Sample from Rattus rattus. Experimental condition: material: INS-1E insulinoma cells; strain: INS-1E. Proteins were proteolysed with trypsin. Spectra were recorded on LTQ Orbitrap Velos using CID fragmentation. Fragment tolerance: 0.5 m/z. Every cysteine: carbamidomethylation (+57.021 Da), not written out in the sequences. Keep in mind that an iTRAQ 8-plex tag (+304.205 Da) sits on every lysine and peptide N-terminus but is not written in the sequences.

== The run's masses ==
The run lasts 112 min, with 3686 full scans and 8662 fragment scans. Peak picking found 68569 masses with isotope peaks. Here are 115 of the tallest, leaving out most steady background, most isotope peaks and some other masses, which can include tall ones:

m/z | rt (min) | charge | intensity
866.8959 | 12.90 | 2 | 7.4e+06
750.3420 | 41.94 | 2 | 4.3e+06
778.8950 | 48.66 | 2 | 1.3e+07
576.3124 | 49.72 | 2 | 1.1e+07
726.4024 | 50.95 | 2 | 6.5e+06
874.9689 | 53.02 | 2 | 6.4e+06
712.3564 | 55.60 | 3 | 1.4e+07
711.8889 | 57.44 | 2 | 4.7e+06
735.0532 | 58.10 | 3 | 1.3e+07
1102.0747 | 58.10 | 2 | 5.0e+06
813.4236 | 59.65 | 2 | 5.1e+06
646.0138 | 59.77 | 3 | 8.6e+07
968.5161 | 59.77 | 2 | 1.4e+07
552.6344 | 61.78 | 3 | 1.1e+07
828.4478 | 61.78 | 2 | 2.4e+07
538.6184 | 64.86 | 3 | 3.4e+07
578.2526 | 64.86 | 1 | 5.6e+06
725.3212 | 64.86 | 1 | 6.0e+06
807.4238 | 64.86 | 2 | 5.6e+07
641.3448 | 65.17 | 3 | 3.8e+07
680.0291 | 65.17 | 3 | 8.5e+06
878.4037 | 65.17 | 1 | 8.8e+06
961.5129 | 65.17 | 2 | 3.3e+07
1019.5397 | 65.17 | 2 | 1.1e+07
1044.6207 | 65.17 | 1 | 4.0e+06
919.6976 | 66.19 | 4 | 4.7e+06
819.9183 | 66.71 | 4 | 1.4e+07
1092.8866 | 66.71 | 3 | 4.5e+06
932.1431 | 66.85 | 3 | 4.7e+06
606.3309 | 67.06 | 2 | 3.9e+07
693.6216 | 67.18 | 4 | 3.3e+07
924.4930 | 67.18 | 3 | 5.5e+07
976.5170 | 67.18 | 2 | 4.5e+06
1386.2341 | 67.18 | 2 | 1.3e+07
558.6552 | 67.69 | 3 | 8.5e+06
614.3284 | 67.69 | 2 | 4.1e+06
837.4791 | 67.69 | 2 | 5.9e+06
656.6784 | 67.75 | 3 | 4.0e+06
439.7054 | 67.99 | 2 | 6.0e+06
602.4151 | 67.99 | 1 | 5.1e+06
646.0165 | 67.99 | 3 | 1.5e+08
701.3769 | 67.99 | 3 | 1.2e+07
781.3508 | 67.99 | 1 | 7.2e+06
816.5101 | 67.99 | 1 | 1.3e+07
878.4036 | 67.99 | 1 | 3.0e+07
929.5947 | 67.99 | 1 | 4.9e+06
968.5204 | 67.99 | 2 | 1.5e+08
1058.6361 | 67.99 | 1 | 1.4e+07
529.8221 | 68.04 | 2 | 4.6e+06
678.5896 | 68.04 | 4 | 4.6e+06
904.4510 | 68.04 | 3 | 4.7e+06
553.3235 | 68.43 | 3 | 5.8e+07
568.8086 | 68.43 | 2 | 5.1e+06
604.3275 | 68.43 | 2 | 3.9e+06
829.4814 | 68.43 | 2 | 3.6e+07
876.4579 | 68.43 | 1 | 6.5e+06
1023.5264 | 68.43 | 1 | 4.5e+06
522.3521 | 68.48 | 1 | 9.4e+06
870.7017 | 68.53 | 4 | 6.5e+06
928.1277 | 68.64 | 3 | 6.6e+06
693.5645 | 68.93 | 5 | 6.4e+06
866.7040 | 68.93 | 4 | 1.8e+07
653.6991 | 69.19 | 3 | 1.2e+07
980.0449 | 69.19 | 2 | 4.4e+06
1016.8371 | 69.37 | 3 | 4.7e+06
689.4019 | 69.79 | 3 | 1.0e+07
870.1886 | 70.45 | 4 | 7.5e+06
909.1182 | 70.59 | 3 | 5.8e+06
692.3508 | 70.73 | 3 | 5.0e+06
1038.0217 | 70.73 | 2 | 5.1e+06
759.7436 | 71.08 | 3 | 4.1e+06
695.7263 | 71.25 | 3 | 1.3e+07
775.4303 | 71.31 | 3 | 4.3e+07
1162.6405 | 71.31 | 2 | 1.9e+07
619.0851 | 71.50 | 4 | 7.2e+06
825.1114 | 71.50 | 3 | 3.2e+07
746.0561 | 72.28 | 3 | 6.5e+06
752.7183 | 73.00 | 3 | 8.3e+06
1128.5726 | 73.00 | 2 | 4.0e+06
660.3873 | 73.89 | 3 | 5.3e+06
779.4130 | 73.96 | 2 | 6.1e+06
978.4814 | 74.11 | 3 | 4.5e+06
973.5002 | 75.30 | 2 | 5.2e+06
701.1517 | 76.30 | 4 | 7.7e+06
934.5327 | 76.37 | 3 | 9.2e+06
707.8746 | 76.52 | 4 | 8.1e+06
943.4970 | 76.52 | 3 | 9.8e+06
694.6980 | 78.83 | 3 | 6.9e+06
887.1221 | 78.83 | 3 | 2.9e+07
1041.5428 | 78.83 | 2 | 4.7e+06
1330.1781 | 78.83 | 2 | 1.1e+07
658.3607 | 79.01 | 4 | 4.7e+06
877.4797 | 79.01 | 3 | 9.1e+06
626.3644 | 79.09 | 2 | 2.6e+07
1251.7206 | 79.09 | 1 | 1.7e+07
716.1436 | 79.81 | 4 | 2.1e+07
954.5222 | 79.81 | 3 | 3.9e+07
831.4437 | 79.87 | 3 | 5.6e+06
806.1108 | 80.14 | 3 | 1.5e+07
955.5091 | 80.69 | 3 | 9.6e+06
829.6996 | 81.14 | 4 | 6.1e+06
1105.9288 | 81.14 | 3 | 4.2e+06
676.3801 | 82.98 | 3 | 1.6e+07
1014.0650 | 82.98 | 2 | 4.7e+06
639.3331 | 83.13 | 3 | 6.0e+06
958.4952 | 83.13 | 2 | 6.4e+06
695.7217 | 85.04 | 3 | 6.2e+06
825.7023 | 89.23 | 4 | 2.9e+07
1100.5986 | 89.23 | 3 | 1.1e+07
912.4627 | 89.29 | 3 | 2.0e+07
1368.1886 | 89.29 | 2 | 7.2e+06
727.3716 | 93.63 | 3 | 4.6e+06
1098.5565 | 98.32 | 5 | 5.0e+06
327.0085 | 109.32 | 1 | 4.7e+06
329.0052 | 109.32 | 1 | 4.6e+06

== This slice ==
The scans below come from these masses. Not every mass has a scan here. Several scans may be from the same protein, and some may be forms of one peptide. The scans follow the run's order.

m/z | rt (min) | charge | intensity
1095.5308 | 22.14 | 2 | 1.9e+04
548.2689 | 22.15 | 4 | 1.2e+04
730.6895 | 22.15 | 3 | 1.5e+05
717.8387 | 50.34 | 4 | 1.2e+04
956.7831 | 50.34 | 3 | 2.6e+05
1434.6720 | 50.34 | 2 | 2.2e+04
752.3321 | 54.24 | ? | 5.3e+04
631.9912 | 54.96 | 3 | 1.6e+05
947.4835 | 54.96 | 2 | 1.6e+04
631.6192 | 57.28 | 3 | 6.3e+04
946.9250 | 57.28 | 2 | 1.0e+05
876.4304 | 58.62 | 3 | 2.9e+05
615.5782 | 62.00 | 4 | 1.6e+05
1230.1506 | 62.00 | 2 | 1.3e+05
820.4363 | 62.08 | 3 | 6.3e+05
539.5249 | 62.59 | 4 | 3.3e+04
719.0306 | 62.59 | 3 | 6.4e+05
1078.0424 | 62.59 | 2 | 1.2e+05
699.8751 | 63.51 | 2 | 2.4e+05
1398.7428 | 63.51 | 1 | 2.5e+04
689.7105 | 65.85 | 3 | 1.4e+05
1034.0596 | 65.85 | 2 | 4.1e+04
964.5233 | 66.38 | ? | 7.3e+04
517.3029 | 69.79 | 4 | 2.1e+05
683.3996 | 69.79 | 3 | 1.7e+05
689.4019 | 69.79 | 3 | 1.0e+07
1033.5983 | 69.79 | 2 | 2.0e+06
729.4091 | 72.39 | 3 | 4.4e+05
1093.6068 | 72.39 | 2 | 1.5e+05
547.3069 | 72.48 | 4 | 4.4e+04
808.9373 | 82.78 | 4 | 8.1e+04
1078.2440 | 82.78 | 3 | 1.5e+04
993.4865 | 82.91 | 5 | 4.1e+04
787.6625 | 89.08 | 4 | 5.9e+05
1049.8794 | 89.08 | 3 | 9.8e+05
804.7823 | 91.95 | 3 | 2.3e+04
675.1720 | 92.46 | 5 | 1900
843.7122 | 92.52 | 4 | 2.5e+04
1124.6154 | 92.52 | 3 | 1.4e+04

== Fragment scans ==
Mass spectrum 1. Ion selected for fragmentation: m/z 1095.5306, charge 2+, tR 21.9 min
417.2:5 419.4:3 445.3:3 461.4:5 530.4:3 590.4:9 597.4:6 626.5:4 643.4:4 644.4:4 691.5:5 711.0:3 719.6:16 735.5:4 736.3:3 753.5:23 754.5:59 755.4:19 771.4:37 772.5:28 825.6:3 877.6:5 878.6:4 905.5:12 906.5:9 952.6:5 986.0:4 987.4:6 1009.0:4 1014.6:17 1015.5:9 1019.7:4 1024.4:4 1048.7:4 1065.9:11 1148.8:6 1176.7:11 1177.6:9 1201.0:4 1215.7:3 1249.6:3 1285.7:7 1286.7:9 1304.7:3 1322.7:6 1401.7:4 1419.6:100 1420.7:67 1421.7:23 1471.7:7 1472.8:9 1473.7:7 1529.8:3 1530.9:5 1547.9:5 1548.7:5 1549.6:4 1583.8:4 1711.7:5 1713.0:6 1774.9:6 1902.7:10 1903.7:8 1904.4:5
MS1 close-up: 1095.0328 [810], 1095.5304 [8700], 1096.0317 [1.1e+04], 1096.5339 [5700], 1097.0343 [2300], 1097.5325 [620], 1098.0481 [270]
Matches: {"REEGEAAEAGDQPEELR": "confident, 99%"}
From: Tyrosine-protein phosphatase non-receptor type 23 (Ptpn23, O88902, Rattus norvegicus)
Peaks accounted for:
417.2: y3
461.4: b1
590.4: b2
643.4: y5
691.5: a3
719.6: b3
753.5: y6-H2O
754.5: y6-NH3
755.4: y6-NH3 isotope
771.4: y6
877.6: a5
905.5: b5
906.5: b5 isotope
1014.6: y9
1015.5: y9 isotope
1019.7: a7
1176.7: b8
1177.6: b8 isotope
1285.7: y12
1286.7: b10-H2O
1304.7: b10
1401.7: b11-H2O
1419.6: b11
1420.7: b11 isotope
1471.7: y14
1529.8: b12-H2O
1530.9: b12-NH3
1547.9: b12
1548.7: b12 isotope
1583.8: y15-NH3

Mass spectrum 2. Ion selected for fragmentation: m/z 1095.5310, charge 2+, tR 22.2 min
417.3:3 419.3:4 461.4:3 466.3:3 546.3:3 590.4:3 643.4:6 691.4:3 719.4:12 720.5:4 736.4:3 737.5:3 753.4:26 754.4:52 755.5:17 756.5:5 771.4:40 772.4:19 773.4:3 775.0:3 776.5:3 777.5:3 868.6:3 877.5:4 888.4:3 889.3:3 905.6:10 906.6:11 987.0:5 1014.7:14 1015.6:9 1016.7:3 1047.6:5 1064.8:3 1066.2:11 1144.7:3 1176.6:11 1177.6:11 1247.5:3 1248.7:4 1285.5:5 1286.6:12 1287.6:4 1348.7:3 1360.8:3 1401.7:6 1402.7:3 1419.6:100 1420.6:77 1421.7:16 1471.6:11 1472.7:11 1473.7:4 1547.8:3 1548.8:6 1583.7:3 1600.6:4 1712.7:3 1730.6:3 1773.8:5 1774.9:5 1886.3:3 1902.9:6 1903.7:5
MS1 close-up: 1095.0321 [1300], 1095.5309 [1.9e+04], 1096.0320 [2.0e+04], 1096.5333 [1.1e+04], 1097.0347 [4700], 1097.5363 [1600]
The same precursor as scan 1 and at about the same time. Shared peaks include scan 1's b11, b12, y3, y5, y6, y9, y12 and y14.
Matches: {"REEGEAAEAGDQPEELR": "confident, 99%"}
From: Tyrosine-protein phosphatase non-receptor type 23 (Ptpn23, O88902, Rattus norvegicus)
Peaks accounted for:
417.3: y3
461.4: b1
546.3: y4
590.4: b2
643.4: y5
691.4: a3
719.4: b3
720.5: b3 isotope
736.4: y14 2+
753.4: y6-H2O
754.4: y6-NH3
755.5: y6-NH3 isotope
771.4: y6
772.4: y6 isotope
776.5: b4
868.6: y7-H2O
877.5: a5
888.4: b5-NH3
905.6: b5
1014.7: y9
1015.6: y9 isotope
1047.6: b7
1176.6: b8
1247.5: b9
1285.5: y12
1286.6: b10-H2O
1401.7: b11-H2O
1419.6: b11
1420.6: b11 isotope
1471.6: y14
1472.7: y14 isotope
1547.8: b12
1583.7: y15-NH3
1600.6: y15
1712.7: y16-NH3
1773.8: b14
1774.9: b14 isotope
1902.9: b15

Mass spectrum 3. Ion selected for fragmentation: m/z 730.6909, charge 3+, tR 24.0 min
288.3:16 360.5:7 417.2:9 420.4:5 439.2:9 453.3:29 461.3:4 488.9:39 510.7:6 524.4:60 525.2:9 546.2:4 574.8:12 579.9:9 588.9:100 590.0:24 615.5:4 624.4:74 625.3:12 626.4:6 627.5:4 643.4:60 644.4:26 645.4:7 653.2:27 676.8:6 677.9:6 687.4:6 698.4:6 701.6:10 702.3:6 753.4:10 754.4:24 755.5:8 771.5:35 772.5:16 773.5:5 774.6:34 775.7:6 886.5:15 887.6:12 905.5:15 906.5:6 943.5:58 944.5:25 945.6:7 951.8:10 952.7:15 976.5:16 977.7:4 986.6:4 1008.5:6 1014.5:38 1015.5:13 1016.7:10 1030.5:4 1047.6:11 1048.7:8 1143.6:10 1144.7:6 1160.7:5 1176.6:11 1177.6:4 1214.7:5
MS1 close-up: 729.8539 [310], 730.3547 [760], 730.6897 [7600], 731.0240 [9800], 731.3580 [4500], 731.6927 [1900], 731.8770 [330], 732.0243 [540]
The same neutral mass as scan 2, at another charge, but 2 min later. The peaks in common include scan 2's b5, b7, b8, y3, y4, y5, y6 and y9.
Matches: {"REEGEAAEAGDQPEELR": "confident, 99%"}
From: Tyrosine-protein phosphatase non-receptor type 23 (Ptpn23, O88902, Rattus norvegicus)
Peaks accounted for:
288.3: y2
417.2: y3
453.3: b5 2+
461.3: b1
488.9: b6 2+
524.4: b7 2+
546.2: y4
579.9: b8-H2O 2+
588.9: b8 2+
615.5: b9-H2O 2+
624.4: b9 2+
643.4: y5
644.4: y5 isotope
653.2: b10 2+
753.4: y6-H2O
754.4: y6-NH3
755.5: y6-NH3 isotope
771.5: y6
772.5: y6 isotope
774.6: b12 2+
886.5: y7
905.5: b5
906.5: b5 isotope
943.5: y8
944.5: y8 isotope
951.8: b15 2+
976.5: b6
977.7: b6 isotope
1008.5: b16 2+
1014.5: y9
1015.5: y9 isotope
1030.5: b7-NH3
1047.6: b7
1048.7: b7 isotope
1143.6: y10
1144.7: y10 isotope
1176.6: b8
1177.6: b8 isotope
1214.7: y11

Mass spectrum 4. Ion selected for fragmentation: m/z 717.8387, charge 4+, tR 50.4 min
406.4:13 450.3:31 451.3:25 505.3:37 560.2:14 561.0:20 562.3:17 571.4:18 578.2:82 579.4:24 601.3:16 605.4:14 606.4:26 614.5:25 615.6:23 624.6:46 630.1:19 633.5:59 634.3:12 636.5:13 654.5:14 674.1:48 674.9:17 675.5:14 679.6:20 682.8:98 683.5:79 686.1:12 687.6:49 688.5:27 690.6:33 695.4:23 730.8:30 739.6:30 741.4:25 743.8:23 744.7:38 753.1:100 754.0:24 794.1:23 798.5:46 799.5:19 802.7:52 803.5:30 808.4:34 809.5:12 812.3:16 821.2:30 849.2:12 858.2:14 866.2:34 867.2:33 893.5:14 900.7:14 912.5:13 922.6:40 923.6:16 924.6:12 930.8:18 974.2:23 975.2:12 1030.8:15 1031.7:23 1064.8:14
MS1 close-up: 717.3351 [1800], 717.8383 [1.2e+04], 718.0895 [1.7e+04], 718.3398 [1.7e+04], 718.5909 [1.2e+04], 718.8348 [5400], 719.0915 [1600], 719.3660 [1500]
Matches: {"TSSDLNSQQVLYSDNNGYQM[Oxidation]QR": "confident, 99%"}
From: Ab2-450 (Man2b2, Q7TP34, Rattus norvegicus)
Peaks accounted for:
406.4: b1
450.3: y3
578.2: y4
579.4: y4 isotope
695.4: b4
739.6: b11 2+
741.4: y5
753.1: y12 2+
798.5: y6
799.5: y6 isotope
802.7: y13 2+
808.4: b5
809.5: b5 isotope
821.2: b12 2+
866.2: y14 2+
912.5: y7
922.6: b6
923.6: b6 isotope
930.8: y15 2+
974.2: y16 2+
1064.8: b17 2+

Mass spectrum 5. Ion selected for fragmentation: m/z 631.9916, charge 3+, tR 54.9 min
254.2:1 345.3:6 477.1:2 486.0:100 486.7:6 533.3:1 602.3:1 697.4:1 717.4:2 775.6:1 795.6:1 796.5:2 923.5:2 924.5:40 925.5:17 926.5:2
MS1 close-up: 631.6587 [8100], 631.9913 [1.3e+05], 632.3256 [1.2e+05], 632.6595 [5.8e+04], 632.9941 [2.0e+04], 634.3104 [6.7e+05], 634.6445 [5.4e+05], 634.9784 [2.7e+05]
Matches: {"VEFEDPRDAADAVR": "fairly confident, 90%"}
From: Serine/arginine-rich splicing factor 3 (Srsf3, Q0ZFS8, Rattus norvegicus)
Peaks accounted for:
345.3: y3
486.0: y9 2+
602.3: y6
717.4: y7
924.5: b5
925.5: b5 isotope

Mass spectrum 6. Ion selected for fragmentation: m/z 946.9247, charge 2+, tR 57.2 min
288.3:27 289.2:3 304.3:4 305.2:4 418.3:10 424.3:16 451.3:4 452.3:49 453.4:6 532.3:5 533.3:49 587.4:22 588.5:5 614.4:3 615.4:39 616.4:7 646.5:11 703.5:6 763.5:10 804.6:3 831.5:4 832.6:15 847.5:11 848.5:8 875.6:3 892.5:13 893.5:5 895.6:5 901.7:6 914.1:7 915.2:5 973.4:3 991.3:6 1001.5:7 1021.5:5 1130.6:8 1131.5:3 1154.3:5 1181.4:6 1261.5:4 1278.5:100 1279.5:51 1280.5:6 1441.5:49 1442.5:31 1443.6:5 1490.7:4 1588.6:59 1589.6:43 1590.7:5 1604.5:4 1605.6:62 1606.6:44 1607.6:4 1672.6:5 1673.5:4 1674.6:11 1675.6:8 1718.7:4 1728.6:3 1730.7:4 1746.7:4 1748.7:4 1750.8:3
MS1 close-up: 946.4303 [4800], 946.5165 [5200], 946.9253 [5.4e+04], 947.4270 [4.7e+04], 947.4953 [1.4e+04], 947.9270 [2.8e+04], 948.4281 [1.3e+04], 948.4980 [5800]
Matches: {"FYPCEECAEDIR": "confident, 99%"}
From: FAD-linked sulfhydryl oxidase ALR (Gfer, Q63042, Rattus norvegicus)
Peaks accounted for:
288.3: y2
424.3: a1
452.3: b1
453.4: b1 isotope
532.3: y4
587.4: a2
615.4: b2
616.4: b2 isotope
763.5: y6
892.5: y7
893.5: y7 isotope
973.4: a5
1001.5: b5
1021.5: y8
1130.6: b6
1131.5: b6 isotope
1181.4: y9
1261.5: y10-NH3
1278.5: y10
1279.5: y10 isotope
1441.5: y11
1442.5: y11 isotope
1490.7: b9
1605.6: b10
1606.6: b10 isotope
1718.7: b11

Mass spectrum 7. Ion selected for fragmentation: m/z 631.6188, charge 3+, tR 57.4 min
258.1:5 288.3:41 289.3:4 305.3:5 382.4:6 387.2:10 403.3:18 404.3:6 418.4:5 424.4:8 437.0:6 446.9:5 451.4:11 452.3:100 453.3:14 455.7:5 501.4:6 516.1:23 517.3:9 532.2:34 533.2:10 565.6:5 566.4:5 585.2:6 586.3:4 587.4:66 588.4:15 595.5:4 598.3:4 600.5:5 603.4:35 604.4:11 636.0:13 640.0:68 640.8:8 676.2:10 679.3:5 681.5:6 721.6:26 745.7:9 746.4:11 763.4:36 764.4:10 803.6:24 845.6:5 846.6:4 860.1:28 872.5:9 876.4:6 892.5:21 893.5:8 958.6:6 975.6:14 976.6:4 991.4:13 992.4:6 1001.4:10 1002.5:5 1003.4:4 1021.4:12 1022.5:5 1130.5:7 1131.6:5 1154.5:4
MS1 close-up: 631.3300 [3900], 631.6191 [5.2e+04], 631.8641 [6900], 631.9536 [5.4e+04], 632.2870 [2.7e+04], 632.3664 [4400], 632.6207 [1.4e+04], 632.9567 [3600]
The same neutral mass as scan 6, at another charge and at about the same time. Shared peaks include that scan's b1, b5, b6, y2, y4, y6, y7 and y8.
Matches: {"FYPCEECAEDIR": "confident, 99%"}
From: FAD-linked sulfhydryl oxidase ALR (Gfer, Q63042, Rattus norvegicus)
Peaks accounted for:
288.3: y2
382.4: y6 2+
403.3: y3
404.3: y3 isotope
424.4: a1
446.9: y7 2+
452.3: b1
453.3: b1 isotope
532.2: y4
533.2: y4 isotope
587.4: a2
603.4: y5
604.4: y5 isotope
640.0: y10 2+
681.5: b8 2+
721.6: y11 2+
745.7: b9 2+
763.4: y6
764.4: y6 isotope
803.6: b10 2+
860.1: b11 2+
872.5: b4
892.5: y7
893.5: y7 isotope
1001.4: b5
1002.5: b5 isotope
1021.4: y8
1022.5: y8 isotope
1130.5: b6
1131.6: b6 isotope

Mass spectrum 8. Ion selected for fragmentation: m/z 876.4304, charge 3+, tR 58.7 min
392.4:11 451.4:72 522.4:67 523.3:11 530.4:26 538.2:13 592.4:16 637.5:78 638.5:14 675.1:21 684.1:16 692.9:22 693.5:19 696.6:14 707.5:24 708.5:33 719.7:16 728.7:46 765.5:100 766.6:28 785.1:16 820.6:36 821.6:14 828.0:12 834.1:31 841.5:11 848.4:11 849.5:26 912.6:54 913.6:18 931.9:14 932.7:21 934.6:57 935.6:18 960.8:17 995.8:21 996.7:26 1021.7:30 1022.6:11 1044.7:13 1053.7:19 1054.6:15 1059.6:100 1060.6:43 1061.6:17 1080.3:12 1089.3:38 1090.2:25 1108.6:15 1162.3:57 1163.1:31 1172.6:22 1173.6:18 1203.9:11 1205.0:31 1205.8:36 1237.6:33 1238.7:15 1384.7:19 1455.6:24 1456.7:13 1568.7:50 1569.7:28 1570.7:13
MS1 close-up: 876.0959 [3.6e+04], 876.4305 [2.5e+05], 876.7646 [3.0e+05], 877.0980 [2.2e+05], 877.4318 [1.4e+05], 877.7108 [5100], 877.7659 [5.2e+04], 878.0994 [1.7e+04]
Matches: {"SSLDLNSSEM[Oxidation]AIMM[Dioxidation]GADAK": "leaning, 70%", "SSLDLNSSEM[Oxidation]AIM[Dioxidation]MGADAK": "doubtful, 20%"}
Same sequence; the site is what is uncertain.
From: DENN domain containing 4C (Dennd4c, A0ABK0L1E9, Rattus norvegicus)
Peaks accounted for under the best match:
392.4: b1
451.4: y1
522.4: y2
523.3: y2 isotope
530.4: y7 2+
592.4: b3
637.5: y3
638.5: y3 isotope
684.1: b10-H2O 2+
692.9: b10 2+
707.5: b4
708.5: y4
728.7: b11 2+
765.5: y5
766.6: y5 isotope
785.1: b12 2+
820.6: b5
821.6: b5 isotope
841.5: b13-H2O 2+
931.9: b14 2+
934.6: b6
935.6: b6 isotope
960.8: b15 2+ or y15 2+
1021.7: b7
1022.6: b7 isotope
1044.7: b17-H2O 2+
1053.7: b17 2+
1059.6: y7
1060.6: y7 isotope
1080.3: b18-H2O 2+
1089.3: b18 2+
1108.6: b8
1172.6: y8
1173.6: y8 isotope
1237.6: b9
1238.7: b9 isotope
1384.7: b10
1455.6: b11
1456.7: b11 isotope
1568.7: b12
1569.7: b12 isotope

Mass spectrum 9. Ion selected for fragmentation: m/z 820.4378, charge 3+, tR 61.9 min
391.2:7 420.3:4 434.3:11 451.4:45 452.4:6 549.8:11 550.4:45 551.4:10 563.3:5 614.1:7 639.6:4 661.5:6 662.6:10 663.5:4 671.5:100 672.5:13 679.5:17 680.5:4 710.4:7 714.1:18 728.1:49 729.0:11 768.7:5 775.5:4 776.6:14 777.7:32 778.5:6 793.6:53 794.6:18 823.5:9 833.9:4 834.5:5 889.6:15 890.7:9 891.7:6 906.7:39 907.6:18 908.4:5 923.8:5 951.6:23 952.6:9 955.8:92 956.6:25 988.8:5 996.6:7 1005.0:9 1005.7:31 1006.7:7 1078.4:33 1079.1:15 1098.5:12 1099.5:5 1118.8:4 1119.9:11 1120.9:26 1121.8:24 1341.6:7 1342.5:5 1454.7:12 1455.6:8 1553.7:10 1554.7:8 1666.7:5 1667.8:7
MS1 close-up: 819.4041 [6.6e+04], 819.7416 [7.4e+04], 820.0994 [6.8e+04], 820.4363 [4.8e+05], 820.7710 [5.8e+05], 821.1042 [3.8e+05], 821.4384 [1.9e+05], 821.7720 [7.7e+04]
Matches: {"EEM[Oxidation]LQM[Oxidation]QDIVLNEVK": "confident, 99%"}
From: DNA polymerase beta (Polb, P06766, Rattus norvegicus)
Peaks accounted for:
434.3: b1
451.4: y1
452.4: y1 isotope
549.8: b6 2+
550.4: y2
551.4: y2 isotope
563.3: b2
614.1: b7 2+
661.5: y3-H2O
671.5: b8 2+
679.5: y3
680.5: y3 isotope
710.4: b3
728.1: b9 2+
768.7: b10-H2O 2+
775.5: y4-H2O
776.6: y4-NH3
777.7: b10 2+
793.6: y4
794.6: y4 isotope
823.5: b4
833.9: b11 2+
889.6: y5-NH3
890.7: y5-NH3 isotope
906.7: y5
907.6: y5 isotope
951.6: b5
952.6: b5 isotope
955.8: b13 2+
1005.7: y6
1006.7: y6 isotope
1098.5: b6
1099.5: b6 isotope
1118.8: y7
1341.6: b8
1342.5: b8 isotope
1454.7: b9
1455.6: b9 isotope
1553.7: b10
1554.7: b10 isotope

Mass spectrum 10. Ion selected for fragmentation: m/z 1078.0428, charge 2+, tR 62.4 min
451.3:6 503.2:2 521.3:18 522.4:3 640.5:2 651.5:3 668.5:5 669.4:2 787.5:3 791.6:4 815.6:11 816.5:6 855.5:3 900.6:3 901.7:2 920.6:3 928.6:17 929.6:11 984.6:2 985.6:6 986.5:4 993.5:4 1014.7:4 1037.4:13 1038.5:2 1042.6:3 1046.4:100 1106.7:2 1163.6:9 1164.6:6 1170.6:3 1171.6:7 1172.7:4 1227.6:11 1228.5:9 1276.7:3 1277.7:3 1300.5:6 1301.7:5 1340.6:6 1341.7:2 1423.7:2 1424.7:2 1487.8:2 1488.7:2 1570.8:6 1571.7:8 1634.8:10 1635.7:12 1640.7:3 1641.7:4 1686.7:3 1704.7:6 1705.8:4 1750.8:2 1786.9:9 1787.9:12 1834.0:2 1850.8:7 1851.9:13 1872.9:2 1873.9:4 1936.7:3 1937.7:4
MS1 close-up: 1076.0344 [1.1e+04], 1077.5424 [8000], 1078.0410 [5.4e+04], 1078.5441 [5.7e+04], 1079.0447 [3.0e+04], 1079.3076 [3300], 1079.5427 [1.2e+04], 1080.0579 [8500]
Matches: {"TDFFIGGEEGM[Oxidation]AEK": "confident, 99%"}
From: Nuclear migration protein nudC (Nudc, Q63525, Rattus norvegicus)
Peaks accounted for:
451.3: y1
503.2: b2-H2O
521.3: b2
522.4: b2 isotope
640.5: a3
651.5: y3
668.5: b3
669.4: b3 isotope
787.5: a4
815.6: b4
816.5: b4 isotope
855.5: y5
900.6: a5
928.6: b5
929.6: b5 isotope
984.6: y6
985.6: b6
986.5: b6 isotope
1042.6: b7
1170.6: y8
1171.6: b8
1172.7: b8 isotope
1227.6: y9
1228.5: y9 isotope
1300.5: b9
1301.7: b9 isotope
1340.6: y10
1341.7: y10 isotope
1487.8: y11
1488.7: y11 isotope
1634.8: y12
1635.7: y12 isotope
1686.7: b13-H2O
1704.7: b13
1705.8: b13 isotope

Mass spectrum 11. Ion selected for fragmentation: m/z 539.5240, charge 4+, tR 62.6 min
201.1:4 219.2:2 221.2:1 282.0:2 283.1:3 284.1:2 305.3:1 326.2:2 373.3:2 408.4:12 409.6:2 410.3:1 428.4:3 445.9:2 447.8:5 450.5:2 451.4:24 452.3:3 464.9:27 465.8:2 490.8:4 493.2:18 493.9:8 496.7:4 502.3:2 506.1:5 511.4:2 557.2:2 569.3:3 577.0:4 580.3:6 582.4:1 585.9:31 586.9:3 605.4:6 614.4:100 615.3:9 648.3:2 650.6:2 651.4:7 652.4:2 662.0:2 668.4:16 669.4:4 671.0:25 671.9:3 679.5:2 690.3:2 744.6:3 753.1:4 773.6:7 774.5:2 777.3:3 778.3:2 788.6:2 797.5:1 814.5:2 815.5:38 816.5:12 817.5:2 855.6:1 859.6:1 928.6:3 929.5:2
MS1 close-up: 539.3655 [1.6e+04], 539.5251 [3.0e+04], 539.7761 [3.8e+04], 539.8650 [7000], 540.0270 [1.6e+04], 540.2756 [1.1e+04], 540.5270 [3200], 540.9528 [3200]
Same neutral mass as scan 10, in a different charge state and at about the same time. The peaks in common include that scan's b3, b4, b5, y1 and y3.
Matches: {"TDFFIGGEEGM[Oxidation]AEK": "confident, 99%"}
From: Nuclear migration protein nudC (Nudc, Q63525, Rattus norvegicus)
Peaks accounted for:
326.2: y3 2+
408.4: b4 2+
451.4: y1
452.3: y1 isotope
464.9: b5 2+
580.3: y2
585.9: y8 2+
614.4: y9 2+
651.4: y3
652.4: y3 isotope
668.4: b3
669.4: b3 isotope
671.0: y10 2+
753.1: b11 2+
815.5: b4
816.5: b4 isotope
928.6: b5
929.5: b5 isotope

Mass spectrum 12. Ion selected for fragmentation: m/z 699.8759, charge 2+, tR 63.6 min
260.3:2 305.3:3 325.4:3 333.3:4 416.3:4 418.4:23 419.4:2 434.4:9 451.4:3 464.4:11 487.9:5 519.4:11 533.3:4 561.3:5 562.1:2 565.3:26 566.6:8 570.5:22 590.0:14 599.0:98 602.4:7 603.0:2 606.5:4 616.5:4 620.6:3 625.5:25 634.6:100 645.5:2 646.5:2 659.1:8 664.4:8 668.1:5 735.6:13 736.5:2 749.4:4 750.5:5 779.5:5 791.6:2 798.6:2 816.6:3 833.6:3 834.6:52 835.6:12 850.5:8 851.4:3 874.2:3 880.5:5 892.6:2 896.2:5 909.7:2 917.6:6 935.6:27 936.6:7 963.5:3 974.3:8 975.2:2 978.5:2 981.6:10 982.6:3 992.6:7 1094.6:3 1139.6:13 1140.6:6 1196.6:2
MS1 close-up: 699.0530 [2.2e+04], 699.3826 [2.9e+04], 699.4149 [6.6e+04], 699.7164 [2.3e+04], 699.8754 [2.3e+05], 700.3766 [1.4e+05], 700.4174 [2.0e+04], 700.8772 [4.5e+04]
Matches: {"LTSEVTGM[Oxidation]GAL": "confident, 99%"}
From: Poly(rC) binding protein 3 (Pcbp3, A0ABK0LBV7, Rattus norvegicus)
Peaks accounted for:
260.3: y3
418.4: b1
419.4: b1 isotope
464.4: y5
519.4: b2
565.3: y6
606.5: b3
664.4: y7
735.6: b4
736.5: b4 isotope
816.6: b5-H2O
834.6: b5
835.6: b5 isotope
880.5: y9
917.6: b6-H2O
935.6: b6
936.6: b6 isotope
963.5: y10-H2O
981.6: y10
982.6: y10 isotope
992.6: b7
1139.6: b8
1140.6: b8 isotope
1196.6: b9

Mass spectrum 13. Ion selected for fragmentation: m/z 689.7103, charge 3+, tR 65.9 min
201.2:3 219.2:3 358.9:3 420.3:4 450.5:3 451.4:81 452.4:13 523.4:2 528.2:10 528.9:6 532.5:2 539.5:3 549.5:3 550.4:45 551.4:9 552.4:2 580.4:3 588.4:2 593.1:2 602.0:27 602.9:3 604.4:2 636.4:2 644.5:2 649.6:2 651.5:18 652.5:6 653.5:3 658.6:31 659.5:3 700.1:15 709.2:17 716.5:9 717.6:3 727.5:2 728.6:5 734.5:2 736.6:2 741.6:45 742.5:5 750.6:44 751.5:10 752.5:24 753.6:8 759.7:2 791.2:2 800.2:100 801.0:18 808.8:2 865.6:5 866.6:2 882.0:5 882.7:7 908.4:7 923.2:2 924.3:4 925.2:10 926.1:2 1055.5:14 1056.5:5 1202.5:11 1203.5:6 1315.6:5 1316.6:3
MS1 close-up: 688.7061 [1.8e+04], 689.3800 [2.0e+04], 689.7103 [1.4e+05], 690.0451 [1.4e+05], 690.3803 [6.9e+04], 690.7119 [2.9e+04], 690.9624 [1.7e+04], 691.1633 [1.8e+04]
Matches: {"FVNSTGYLTEAEK": "fairly confident, 95%"}
From: Formylglycine-generating enzyme (Sumf1, A6IBK9, Rattus norvegicus)
Peaks accounted for:
451.4: y1
523.4: a2
528.2: b7-H2O 2+
580.4: y2
651.5: y3
652.5: y3 isotope
658.6: y9 2+
700.1: b10-H2O 2+
709.2: b10 2+
734.5: b4-H2O
752.5: b4
753.6: b4 isotope
800.2: b12-H2O 2+

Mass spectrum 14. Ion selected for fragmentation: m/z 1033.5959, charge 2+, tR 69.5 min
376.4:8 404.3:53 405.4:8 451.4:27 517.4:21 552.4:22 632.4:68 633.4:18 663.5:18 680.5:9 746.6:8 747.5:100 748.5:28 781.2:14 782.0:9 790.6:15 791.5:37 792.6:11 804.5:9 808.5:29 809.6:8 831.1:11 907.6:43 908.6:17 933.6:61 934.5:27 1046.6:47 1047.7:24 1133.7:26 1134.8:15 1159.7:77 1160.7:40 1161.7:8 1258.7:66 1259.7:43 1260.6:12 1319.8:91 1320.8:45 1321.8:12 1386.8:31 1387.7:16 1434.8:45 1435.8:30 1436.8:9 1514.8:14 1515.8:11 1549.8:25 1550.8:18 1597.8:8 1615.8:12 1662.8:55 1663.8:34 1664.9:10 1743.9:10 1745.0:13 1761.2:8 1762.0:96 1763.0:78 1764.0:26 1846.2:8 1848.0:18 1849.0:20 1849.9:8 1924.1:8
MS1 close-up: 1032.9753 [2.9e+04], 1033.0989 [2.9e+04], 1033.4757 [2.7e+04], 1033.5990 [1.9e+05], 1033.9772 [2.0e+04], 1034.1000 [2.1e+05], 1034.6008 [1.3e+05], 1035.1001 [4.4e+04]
Matches: {"VLDDGELLVQQTK": "confident, 99%"}
From: Vesicle-fusing ATPase (Nsf, Q9QUL6, Rattus norvegicus)
Peaks accounted for:
376.4: a1
404.3: b1
405.4: b1 isotope
451.4: y1
517.4: b2
552.4: y2
632.4: b3
633.4: b3 isotope
663.5: y3-NH3
680.5: y3
747.5: b4
748.5: b4 isotope
790.6: y4-H2O
791.5: y4-NH3
792.6: y4-NH3 isotope
804.5: b5
808.5: y4
809.6: y4 isotope
907.6: y5
908.6: y5 isotope
933.6: b6
934.5: b6 isotope
1046.6: b7
1047.7: b7 isotope
1133.7: y7
1134.8: y7 isotope
1159.7: b8
1160.7: b8 isotope
1258.7: b9
1259.7: b9 isotope
1319.8: y9
1320.8: y9 isotope
1386.8: b10
1387.7: b10 isotope
1434.8: y10
1435.8: y10 isotope
1514.8: b11
1515.8: b11 isotope
1549.8: y11
1550.8: y11 isotope
1597.8: b12-H2O
1615.8: b12
1662.8: y12
1663.8: y12 isotope

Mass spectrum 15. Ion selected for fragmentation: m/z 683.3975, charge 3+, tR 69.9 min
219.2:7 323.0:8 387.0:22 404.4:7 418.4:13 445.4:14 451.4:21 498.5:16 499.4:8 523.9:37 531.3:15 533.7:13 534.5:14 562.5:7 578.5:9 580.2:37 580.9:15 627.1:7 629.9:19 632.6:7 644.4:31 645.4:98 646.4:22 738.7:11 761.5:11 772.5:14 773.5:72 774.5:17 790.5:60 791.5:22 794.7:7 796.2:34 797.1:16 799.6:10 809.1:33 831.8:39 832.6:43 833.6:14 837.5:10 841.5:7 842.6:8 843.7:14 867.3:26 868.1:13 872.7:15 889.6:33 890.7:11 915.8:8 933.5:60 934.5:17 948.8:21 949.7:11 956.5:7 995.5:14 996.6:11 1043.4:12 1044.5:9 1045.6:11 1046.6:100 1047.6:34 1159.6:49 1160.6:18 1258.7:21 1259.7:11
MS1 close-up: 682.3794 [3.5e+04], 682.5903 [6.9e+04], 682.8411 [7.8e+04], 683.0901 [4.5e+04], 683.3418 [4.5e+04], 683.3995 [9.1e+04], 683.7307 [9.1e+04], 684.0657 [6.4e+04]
Against scan 14, this peptide measures about 18.01 Da lighter. Shared peaks include scan 14's b1, b6, b7, b8, b9 and y1. Shifted by that mass: that scan's y2 to 534.5, y4 to 790.5, y5 to 889.6.
Matches: {"VLDDGELLVQQT[Dehydrated]K": "fairly confident, 90%"}
From: Vesicle-fusing ATPase (Nsf, Q9QUL6, Rattus norvegicus)
Peaks accounted for:
404.4: b1
445.4: y5 2+
451.4: y1
523.9: b7 2+
534.5: y2
580.2: b8 2+
629.9: b9 2+
644.4: y3-H2O
645.4: y3-NH3
646.4: y3-NH3 isotope
772.5: y4-H2O
790.5: y4
791.5: y4 isotope
799.6: b12 2+
889.6: y5
890.7: y5 isotope
933.5: b6
934.5: b6 isotope
1046.6: b7
1047.6: b7 isotope
1159.6: b8
1160.6: b8 isotope
1258.7: b9
1259.7: b9 isotope

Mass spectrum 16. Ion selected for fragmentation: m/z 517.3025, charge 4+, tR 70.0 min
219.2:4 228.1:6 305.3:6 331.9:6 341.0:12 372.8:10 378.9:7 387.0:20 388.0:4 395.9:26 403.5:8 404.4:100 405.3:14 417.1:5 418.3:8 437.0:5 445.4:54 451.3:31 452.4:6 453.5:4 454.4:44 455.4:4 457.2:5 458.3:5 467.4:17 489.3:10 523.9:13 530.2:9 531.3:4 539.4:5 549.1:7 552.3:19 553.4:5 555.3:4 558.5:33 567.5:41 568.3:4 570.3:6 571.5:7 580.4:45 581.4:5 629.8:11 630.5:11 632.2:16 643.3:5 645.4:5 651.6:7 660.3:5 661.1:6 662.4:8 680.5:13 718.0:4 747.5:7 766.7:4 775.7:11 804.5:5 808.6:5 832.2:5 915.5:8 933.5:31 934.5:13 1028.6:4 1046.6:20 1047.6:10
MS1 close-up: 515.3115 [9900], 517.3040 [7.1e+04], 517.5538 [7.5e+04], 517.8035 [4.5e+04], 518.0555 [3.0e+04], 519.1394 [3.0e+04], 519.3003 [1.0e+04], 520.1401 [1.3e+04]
The same neutral mass as scan 14, at another charge. Shared peaks include that scan's b1, b4, b5, b6, b7, y1, y2 and y3.
Matches: {"VLDDGELLVQQTK": "confident, 99%"}
From: Vesicle-fusing ATPase (Nsf, Q9QUL6, Rattus norvegicus)
Peaks accounted for:
341.0: y3 2+
404.4: b1
405.3: b1 isotope
451.3: y1
452.4: y1 isotope
454.4: y5 2+
467.4: b6 2+
489.3: a2
523.9: b7 2+
552.3: y2
553.4: y2 isotope
558.5: y7-H2O 2+
567.5: y7 2+
580.4: b8 2+
629.8: b9 2+
632.2: y8 2+
662.4: y3-H2O
680.5: y3
718.0: y10 2+
747.5: b4
775.7: y11 2+
804.5: b5
832.2: y12 2+
915.5: b6-H2O
933.5: b6
934.5: b6 isotope
1028.6: b7-H2O
1046.6: b7
1047.6: b7 isotope

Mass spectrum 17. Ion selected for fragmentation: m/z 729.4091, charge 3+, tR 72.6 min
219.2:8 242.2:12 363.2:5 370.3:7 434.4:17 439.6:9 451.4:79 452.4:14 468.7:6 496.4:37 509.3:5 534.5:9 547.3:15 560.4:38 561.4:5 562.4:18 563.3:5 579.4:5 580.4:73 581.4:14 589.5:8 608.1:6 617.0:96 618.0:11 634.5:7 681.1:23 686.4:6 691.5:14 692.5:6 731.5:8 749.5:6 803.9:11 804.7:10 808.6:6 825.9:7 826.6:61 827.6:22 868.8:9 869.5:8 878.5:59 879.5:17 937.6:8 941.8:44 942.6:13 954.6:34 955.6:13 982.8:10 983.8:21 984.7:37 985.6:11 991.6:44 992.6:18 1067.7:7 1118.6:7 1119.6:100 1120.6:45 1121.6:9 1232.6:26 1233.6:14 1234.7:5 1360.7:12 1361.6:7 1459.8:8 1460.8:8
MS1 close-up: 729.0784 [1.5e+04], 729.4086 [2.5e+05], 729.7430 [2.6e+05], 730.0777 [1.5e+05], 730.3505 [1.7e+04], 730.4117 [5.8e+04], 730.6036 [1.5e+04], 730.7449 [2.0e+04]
Matches: {"ELSDEIQIQVFEK": "confident, 99%"}
From: Nuclear pore membrane glycoprotein 210 (Nup210, P11654, Rattus norvegicus)
Peaks accounted for:
434.4: b1
451.4: y1
452.4: y1 isotope
496.4: b6 2+
534.5: y6 2+
547.3: b2
560.4: b7 2+
562.4: y2-H2O
563.3: y2-H2O isotope
580.4: y2
581.4: y2 isotope
589.5: y7-H2O 2+
608.1: b8-H2O 2+
617.0: b8 2+
634.5: b3
681.1: b9 2+
731.5: b4-H2O
749.5: b4
803.9: b11 2+
808.6: y4-H2O
826.6: y4
827.6: y4 isotope
868.8: b12 2+ or y12-NH3 2+
878.5: b5
879.5: b5 isotope
937.6: y5-NH3
954.6: y5
955.6: y5 isotope
991.6: b6
992.6: b6 isotope
1067.7: y6
1119.6: b7
1120.6: b7 isotope
1232.6: b8
1233.6: b8 isotope
1360.7: b9
1361.6: b9 isotope
1459.8: b10
1460.8: b10 isotope

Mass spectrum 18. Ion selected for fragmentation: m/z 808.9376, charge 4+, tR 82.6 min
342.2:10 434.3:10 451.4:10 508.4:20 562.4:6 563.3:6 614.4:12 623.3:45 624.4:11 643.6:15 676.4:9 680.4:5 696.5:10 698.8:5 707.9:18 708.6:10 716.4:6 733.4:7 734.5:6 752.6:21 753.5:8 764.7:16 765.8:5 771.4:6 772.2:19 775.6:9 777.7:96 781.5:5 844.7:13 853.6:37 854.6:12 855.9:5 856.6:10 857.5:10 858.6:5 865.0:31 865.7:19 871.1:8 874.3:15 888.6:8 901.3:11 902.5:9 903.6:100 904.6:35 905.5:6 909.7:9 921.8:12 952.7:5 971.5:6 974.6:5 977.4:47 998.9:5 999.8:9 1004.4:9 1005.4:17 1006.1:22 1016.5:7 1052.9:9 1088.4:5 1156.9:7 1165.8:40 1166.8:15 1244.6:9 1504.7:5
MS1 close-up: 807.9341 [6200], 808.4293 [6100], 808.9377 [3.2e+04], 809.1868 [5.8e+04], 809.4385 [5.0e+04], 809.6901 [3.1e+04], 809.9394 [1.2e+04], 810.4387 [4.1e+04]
Matches: {"EELGGLPEDFLNSLEKTEDGK": "confident, 99%"}
From: Thimet oligopeptidase (Thop1, P24155, Rattus norvegicus)
Peaks accounted for:
434.3: b1
451.4: y1
508.4: y2
563.3: b2
623.3: y3
624.4: y3 isotope
643.6: y6 2+
676.4: b3
696.5: b10 2+
707.9: y7 2+
733.4: b4
752.6: y4
753.5: y4 isotope
764.7: y8 2+
777.7: y15 3+
844.7: b13-H2O 2+
853.6: y5 or b13 2+
865.0: y10 2+
901.3: b14-H2O 2+
903.6: b6
904.6: b6 isotope
921.8: y11 2+
974.6: b15 2+
1052.9: y13 2+
1156.9: y15-H2O 2+
1165.8: y15 2+
1244.6: b9
1504.7: b11

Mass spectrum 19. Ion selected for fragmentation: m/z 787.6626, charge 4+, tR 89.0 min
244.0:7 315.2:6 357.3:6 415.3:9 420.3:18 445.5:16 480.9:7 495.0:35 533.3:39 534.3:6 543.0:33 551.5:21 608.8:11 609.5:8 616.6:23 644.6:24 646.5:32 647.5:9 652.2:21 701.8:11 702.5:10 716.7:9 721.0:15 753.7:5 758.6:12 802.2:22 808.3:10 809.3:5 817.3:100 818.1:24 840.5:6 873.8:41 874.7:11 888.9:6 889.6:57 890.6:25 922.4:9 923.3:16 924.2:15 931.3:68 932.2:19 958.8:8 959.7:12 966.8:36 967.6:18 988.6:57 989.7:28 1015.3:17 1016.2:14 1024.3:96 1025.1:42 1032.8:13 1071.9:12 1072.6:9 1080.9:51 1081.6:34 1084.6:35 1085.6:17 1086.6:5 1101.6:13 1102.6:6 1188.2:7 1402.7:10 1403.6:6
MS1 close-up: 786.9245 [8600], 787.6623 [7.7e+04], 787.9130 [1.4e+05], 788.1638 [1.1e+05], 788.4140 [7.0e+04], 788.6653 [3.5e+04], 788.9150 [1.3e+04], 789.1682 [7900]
Matches: {"DILQDVLDADLSNEAFPFSTHQLVR": "confident, 99%"}
From: Sarcosine dehydrogenase, mitochondrial (Sardh, Q64380, Rattus norvegicus)
Peaks accounted for:
420.3: b1
445.5: b5 2+
533.3: b2
534.3: b2 isotope
543.0: y9 2+
551.5: b7 2+
616.6: y10 2+
646.5: b3
647.5: b3 isotope
652.2: y11 2+
716.7: y12 2+
721.0: y19 3+
753.7: y20 3+
758.6: b11 2+
802.2: b12 2+
817.3: y14 2+
840.5: y7
873.8: y15 2+
889.6: b5
890.6: b5 isotope
923.3: b14 2+
931.3: y16 2+
966.8: y17 2+
988.6: b6
989.7: b6 isotope
1024.3: y18 2+
1032.8: b16 2+
1080.9: y19 2+
1084.6: y9
1085.6: y9 isotope
1101.6: b7
1102.6: b7 isotope
1402.7: b10
1403.6: b10 isotope

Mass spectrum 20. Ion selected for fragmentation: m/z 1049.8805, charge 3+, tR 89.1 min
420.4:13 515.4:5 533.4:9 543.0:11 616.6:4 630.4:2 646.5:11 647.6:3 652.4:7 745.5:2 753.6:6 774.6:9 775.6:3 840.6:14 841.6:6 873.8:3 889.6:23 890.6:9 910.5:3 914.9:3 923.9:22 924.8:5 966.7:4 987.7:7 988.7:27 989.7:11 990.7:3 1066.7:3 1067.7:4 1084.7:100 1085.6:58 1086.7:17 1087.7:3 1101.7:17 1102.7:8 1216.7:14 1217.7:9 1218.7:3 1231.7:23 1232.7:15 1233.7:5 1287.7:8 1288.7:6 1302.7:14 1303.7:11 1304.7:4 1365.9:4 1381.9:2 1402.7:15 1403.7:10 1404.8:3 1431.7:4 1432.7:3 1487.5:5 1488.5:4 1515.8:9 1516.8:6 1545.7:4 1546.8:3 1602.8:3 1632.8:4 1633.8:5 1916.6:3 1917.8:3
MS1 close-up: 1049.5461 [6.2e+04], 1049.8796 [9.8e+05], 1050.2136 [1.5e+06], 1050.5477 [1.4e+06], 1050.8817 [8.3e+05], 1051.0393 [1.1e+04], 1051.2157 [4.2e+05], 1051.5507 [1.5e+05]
Same neutral mass as scan 19, in a different charge state and at about the same time. Recurring here: scan 19's b6, b7, b10, y7, y9, y9 2+, y10 2+ and y17 2+.
Matches: {"DILQDVLDADLSNEAFPFSTHQLVR": "confident, 99%"}
From: Sarcosine dehydrogenase, mitochondrial (Sardh, Q64380, Rattus norvegicus)
Peaks accounted for:
420.4: b1
533.4: b2
543.0: y9 2+
616.6: y10 2+
646.5: b3
647.6: b3 isotope
652.4: y5
753.6: y6
774.6: b4
775.6: b4 isotope
840.6: y7
841.6: y7 isotope
889.6: b5
890.6: b5 isotope
923.9: b14 2+
966.7: y17 2+
987.7: y8
988.7: b6
989.7: b6 isotope
1066.7: y9-H2O
1067.7: y9-NH3
1084.7: y9
1085.6: y9 isotope
1101.7: b7
1102.7: b7 isotope
1216.7: b8
1217.7: b8 isotope
1231.7: y10
1232.7: y10 isotope
1287.7: b9
1288.7: b9 isotope
1302.7: y11
1303.7: y11 isotope
1402.7: b10
1403.7: b10 isotope
1487.5: b24 2+
1515.8: b11
1516.8: b11 isotope
1545.7: y13
1546.8: y13 isotope
1602.8: b12
1632.8: y14
1633.8: y14 isotope

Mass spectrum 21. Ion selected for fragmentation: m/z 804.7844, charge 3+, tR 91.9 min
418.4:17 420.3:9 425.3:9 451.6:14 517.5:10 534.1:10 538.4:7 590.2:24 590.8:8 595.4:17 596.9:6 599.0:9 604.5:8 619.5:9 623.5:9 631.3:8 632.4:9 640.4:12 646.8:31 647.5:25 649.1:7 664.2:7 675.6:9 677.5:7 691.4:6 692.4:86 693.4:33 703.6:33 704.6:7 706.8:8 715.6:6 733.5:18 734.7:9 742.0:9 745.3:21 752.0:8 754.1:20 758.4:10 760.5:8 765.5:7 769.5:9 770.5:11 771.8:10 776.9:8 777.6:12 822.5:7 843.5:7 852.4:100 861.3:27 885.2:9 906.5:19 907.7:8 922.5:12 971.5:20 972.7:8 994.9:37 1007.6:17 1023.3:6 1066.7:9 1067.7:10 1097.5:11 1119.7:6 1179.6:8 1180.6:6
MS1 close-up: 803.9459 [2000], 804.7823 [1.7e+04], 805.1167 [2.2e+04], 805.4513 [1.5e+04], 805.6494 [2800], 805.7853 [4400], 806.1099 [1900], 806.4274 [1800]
Matches: {"DPSAYDLLILTTIPGLSYR": "confident, 99%"}
From: Ab2-450 (Man2b2, Q7TP34, Rattus norvegicus)
Peaks accounted for:
420.3: b1
425.3: y3
538.4: y4
595.4: y5
604.5: b3
646.8: b9 2+
692.4: y6
693.4: y6 isotope
703.6: b10 2+
754.1: b11 2+
852.4: b13-H2O 2+
861.3: b13 2+
906.5: y8
907.7: y8 isotope
994.9: b16 2+
1007.6: y9
1066.7: b7
1119.7: b18 2+
1179.6: b8
1180.6: b8 isotope

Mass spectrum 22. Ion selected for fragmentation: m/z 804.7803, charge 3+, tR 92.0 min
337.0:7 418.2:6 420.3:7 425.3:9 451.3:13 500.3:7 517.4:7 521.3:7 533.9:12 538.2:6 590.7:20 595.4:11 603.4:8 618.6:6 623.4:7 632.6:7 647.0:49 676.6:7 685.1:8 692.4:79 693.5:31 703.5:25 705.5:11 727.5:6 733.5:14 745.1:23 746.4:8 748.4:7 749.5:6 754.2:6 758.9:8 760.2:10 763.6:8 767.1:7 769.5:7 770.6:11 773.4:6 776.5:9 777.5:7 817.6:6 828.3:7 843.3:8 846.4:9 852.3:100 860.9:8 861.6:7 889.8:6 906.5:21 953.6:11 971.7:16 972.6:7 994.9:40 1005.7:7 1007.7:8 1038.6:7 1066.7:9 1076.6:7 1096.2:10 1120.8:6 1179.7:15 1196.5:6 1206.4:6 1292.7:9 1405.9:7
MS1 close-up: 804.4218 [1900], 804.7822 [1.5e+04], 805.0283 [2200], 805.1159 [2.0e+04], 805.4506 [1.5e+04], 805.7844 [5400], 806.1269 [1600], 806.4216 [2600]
Same precursor as scan 21 and at about the same time. Recurring here: scan 21's b10 2+, b11 2+, b16 2+, y3, y5, y6, y8 and y9.
Matches: {"DPSAYDLLILTTIPGLSYR": "confident, 99%"}
From: Ab2-450 (Man2b2, Q7TP34, Rattus norvegicus)
Peaks accounted for:
420.3: b1
425.3: y3
517.4: b2
521.3: y4-NH3
533.9: b7 2+
590.7: b8 2+
595.4: y5
647.0: b9 2+
692.4: y6
693.5: y6 isotope
703.5: b10 2+
745.1: b11-H2O 2+
754.2: b11 2+
852.3: b13-H2O 2+
906.5: y8
953.6: b6
994.9: b16 2+
1007.7: y9
1066.7: b7
1120.8: y10
1179.7: b8
1292.7: b9
1405.9: b10

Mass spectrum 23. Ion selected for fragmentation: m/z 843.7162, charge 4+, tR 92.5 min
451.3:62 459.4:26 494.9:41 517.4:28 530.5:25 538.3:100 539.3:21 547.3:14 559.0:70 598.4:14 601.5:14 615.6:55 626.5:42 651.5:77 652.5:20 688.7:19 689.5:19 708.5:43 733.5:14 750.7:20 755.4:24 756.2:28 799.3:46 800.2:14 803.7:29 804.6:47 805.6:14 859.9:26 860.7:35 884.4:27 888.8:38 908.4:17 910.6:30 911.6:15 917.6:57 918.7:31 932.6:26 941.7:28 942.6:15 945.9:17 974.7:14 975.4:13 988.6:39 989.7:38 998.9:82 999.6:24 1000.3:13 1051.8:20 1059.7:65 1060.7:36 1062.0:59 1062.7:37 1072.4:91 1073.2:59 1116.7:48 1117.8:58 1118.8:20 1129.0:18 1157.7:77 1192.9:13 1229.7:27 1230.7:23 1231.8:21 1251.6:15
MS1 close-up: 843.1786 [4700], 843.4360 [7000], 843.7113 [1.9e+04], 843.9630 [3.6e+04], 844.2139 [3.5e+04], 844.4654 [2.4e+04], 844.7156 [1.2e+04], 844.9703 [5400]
Matches: {"LVSEAIAAGIFNDLGSGSNIDLCVISK": "confident, 99%"}
From: Proteasome subunit beta type-7 (Psmb7, Q9JHW0, Rattus norvegicus)
Peaks accounted for:
451.3: y1
517.4: b2
538.3: y2
539.3: y2 isotope
626.5: y8 2+
651.5: y3
652.5: y3 isotope
733.5: b4
750.7: y4
755.4: y11 2+
803.7: b13 2+
804.6: b5
805.6: b5 isotope
859.9: b14 2+
888.8: b15 2+
910.6: y5
911.6: y5 isotope
917.6: b6
918.7: b6 isotope
941.7: y15 2+
988.6: b7
998.9: y16 2+
1059.7: b8
1060.7: b8 isotope
1072.4: y17 2+
1116.7: b9
1117.8: b20 2+
1192.9: y20 2+
1229.7: b10
1230.7: b10 isotope
1251.6: y8

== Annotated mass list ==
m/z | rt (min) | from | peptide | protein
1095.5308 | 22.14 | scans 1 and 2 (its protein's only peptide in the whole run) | REEGEAAEAGDQPEELR | Ptpn23 (rests on one peptide)
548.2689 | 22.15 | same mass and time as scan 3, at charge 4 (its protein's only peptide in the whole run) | REEGEAAEAGDQPEELR | Ptpn23 (rests on one peptide)
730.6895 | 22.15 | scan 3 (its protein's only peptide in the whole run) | REEGEAAEAGDQPEELR | Ptpn23 (rests on one peptide)
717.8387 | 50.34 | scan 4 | TSSDLNSQQVLYSDNNGYQM[Oxidation]QR | Man2b2
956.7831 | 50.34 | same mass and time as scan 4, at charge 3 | TSSDLNSQQVLYSDNNGYQM[Oxidation]QR | Man2b2
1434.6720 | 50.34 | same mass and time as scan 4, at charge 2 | TSSDLNSQQVLYSDNNGYQM[Oxidation]QR | Man2b2
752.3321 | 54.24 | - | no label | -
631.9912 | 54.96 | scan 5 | VEFEDPRDAADAVR | Srsf3
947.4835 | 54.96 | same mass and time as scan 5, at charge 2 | VEFEDPRDAADAVR | Srsf3
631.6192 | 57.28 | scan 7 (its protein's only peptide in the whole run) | FYPCEECAEDIR | Gfer (rests on one peptide)
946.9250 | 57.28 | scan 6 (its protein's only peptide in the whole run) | FYPCEECAEDIR | Gfer (rests on one peptide)
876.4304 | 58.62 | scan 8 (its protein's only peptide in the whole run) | SSLDLNSSEM[Oxidation]AIMM[Dioxidation]GADAK (site uncertain) | Dennd4c (rests on one peptide)
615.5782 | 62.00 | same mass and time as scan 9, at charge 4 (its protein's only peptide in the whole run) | EEM[Oxidation]LQM[Oxidation]QDIVLNEVK | Polb (rests on one peptide)
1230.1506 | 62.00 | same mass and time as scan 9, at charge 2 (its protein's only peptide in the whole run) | EEM[Oxidation]LQM[Oxidation]QDIVLNEVK | Polb (rests on one peptide)
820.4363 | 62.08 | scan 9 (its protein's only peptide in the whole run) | EEM[Oxidation]LQM[Oxidation]QDIVLNEVK | Polb (rests on one peptide)
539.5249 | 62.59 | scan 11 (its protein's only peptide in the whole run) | TDFFIGGEEGM[Oxidation]AEK | Nudc (rests on one peptide)
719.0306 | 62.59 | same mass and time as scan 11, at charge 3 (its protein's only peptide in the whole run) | TDFFIGGEEGM[Oxidation]AEK | Nudc (rests on one peptide)
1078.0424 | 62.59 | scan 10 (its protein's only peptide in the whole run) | TDFFIGGEEGM[Oxidation]AEK | Nudc (rests on one peptide)
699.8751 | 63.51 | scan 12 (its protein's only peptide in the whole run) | LTSEVTGM[Oxidation]GAL | Pcbp3 (rests on one peptide)
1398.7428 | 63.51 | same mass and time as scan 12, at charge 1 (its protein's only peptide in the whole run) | LTSEVTGM[Oxidation]GAL | Pcbp3 (rests on one peptide)
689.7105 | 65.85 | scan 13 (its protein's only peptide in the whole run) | FVNSTGYLTEAEK | Sumf1 (rests on one peptide)
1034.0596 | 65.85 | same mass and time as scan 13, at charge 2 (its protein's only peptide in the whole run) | FVNSTGYLTEAEK | Sumf1 (rests on one peptide)
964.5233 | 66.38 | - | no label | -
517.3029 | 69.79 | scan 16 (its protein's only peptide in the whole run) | VLDDGELLVQQTK | Nsf (rests on one peptide)
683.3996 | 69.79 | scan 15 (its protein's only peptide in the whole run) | VLDDGELLVQQT[Dehydrated]K | Nsf (rests on one peptide)
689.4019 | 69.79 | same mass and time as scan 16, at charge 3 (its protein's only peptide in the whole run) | VLDDGELLVQQTK | Nsf (rests on one peptide)
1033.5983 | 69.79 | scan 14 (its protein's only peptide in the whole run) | VLDDGELLVQQTK | Nsf (rests on one peptide)
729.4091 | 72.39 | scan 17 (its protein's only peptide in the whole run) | ELSDEIQIQVFEK | Nup210 (rests on one peptide)
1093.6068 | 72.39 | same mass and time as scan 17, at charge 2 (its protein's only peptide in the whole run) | ELSDEIQIQVFEK | Nup210 (rests on one peptide)
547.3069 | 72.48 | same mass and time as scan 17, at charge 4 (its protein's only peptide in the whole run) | ELSDEIQIQVFEK | Nup210 (rests on one peptide)
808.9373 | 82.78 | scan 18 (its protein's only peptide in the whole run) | EELGGLPEDFLNSLEKTEDGK | Thop1 (rests on one peptide)
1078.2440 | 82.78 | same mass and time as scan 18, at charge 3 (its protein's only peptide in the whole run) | EELGGLPEDFLNSLEKTEDGK | Thop1 (rests on one peptide)
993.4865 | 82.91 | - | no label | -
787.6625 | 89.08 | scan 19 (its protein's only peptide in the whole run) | DILQDVLDADLSNEAFPFSTHQLVR | Sardh (rests on one peptide)
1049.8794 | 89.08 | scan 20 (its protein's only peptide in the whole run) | DILQDVLDADLSNEAFPFSTHQLVR | Sardh (rests on one peptide)
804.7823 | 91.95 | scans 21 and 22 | DPSAYDLLILTTIPGLSYR | Man2b2
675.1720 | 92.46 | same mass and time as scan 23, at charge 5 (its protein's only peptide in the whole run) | LVSEAIAAGIFNDLGSGSNIDLCVISK | Psmb7 (rests on one peptide)
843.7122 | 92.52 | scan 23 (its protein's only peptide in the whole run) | LVSEAIAAGIFNDLGSGSNIDLCVISK | Psmb7 (rests on one peptide)
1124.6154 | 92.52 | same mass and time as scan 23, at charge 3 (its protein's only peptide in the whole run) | LVSEAIAAGIFNDLGSGSNIDLCVISK | Psmb7 (rests on one peptide)

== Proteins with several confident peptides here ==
- Scans 4, 21 and 22: 2 peptides of Ab2-450 (Man2b2, Q7TP34, Rattus norvegicus). These scans cover residues 667-685 and 866-887 of its 1449 residues.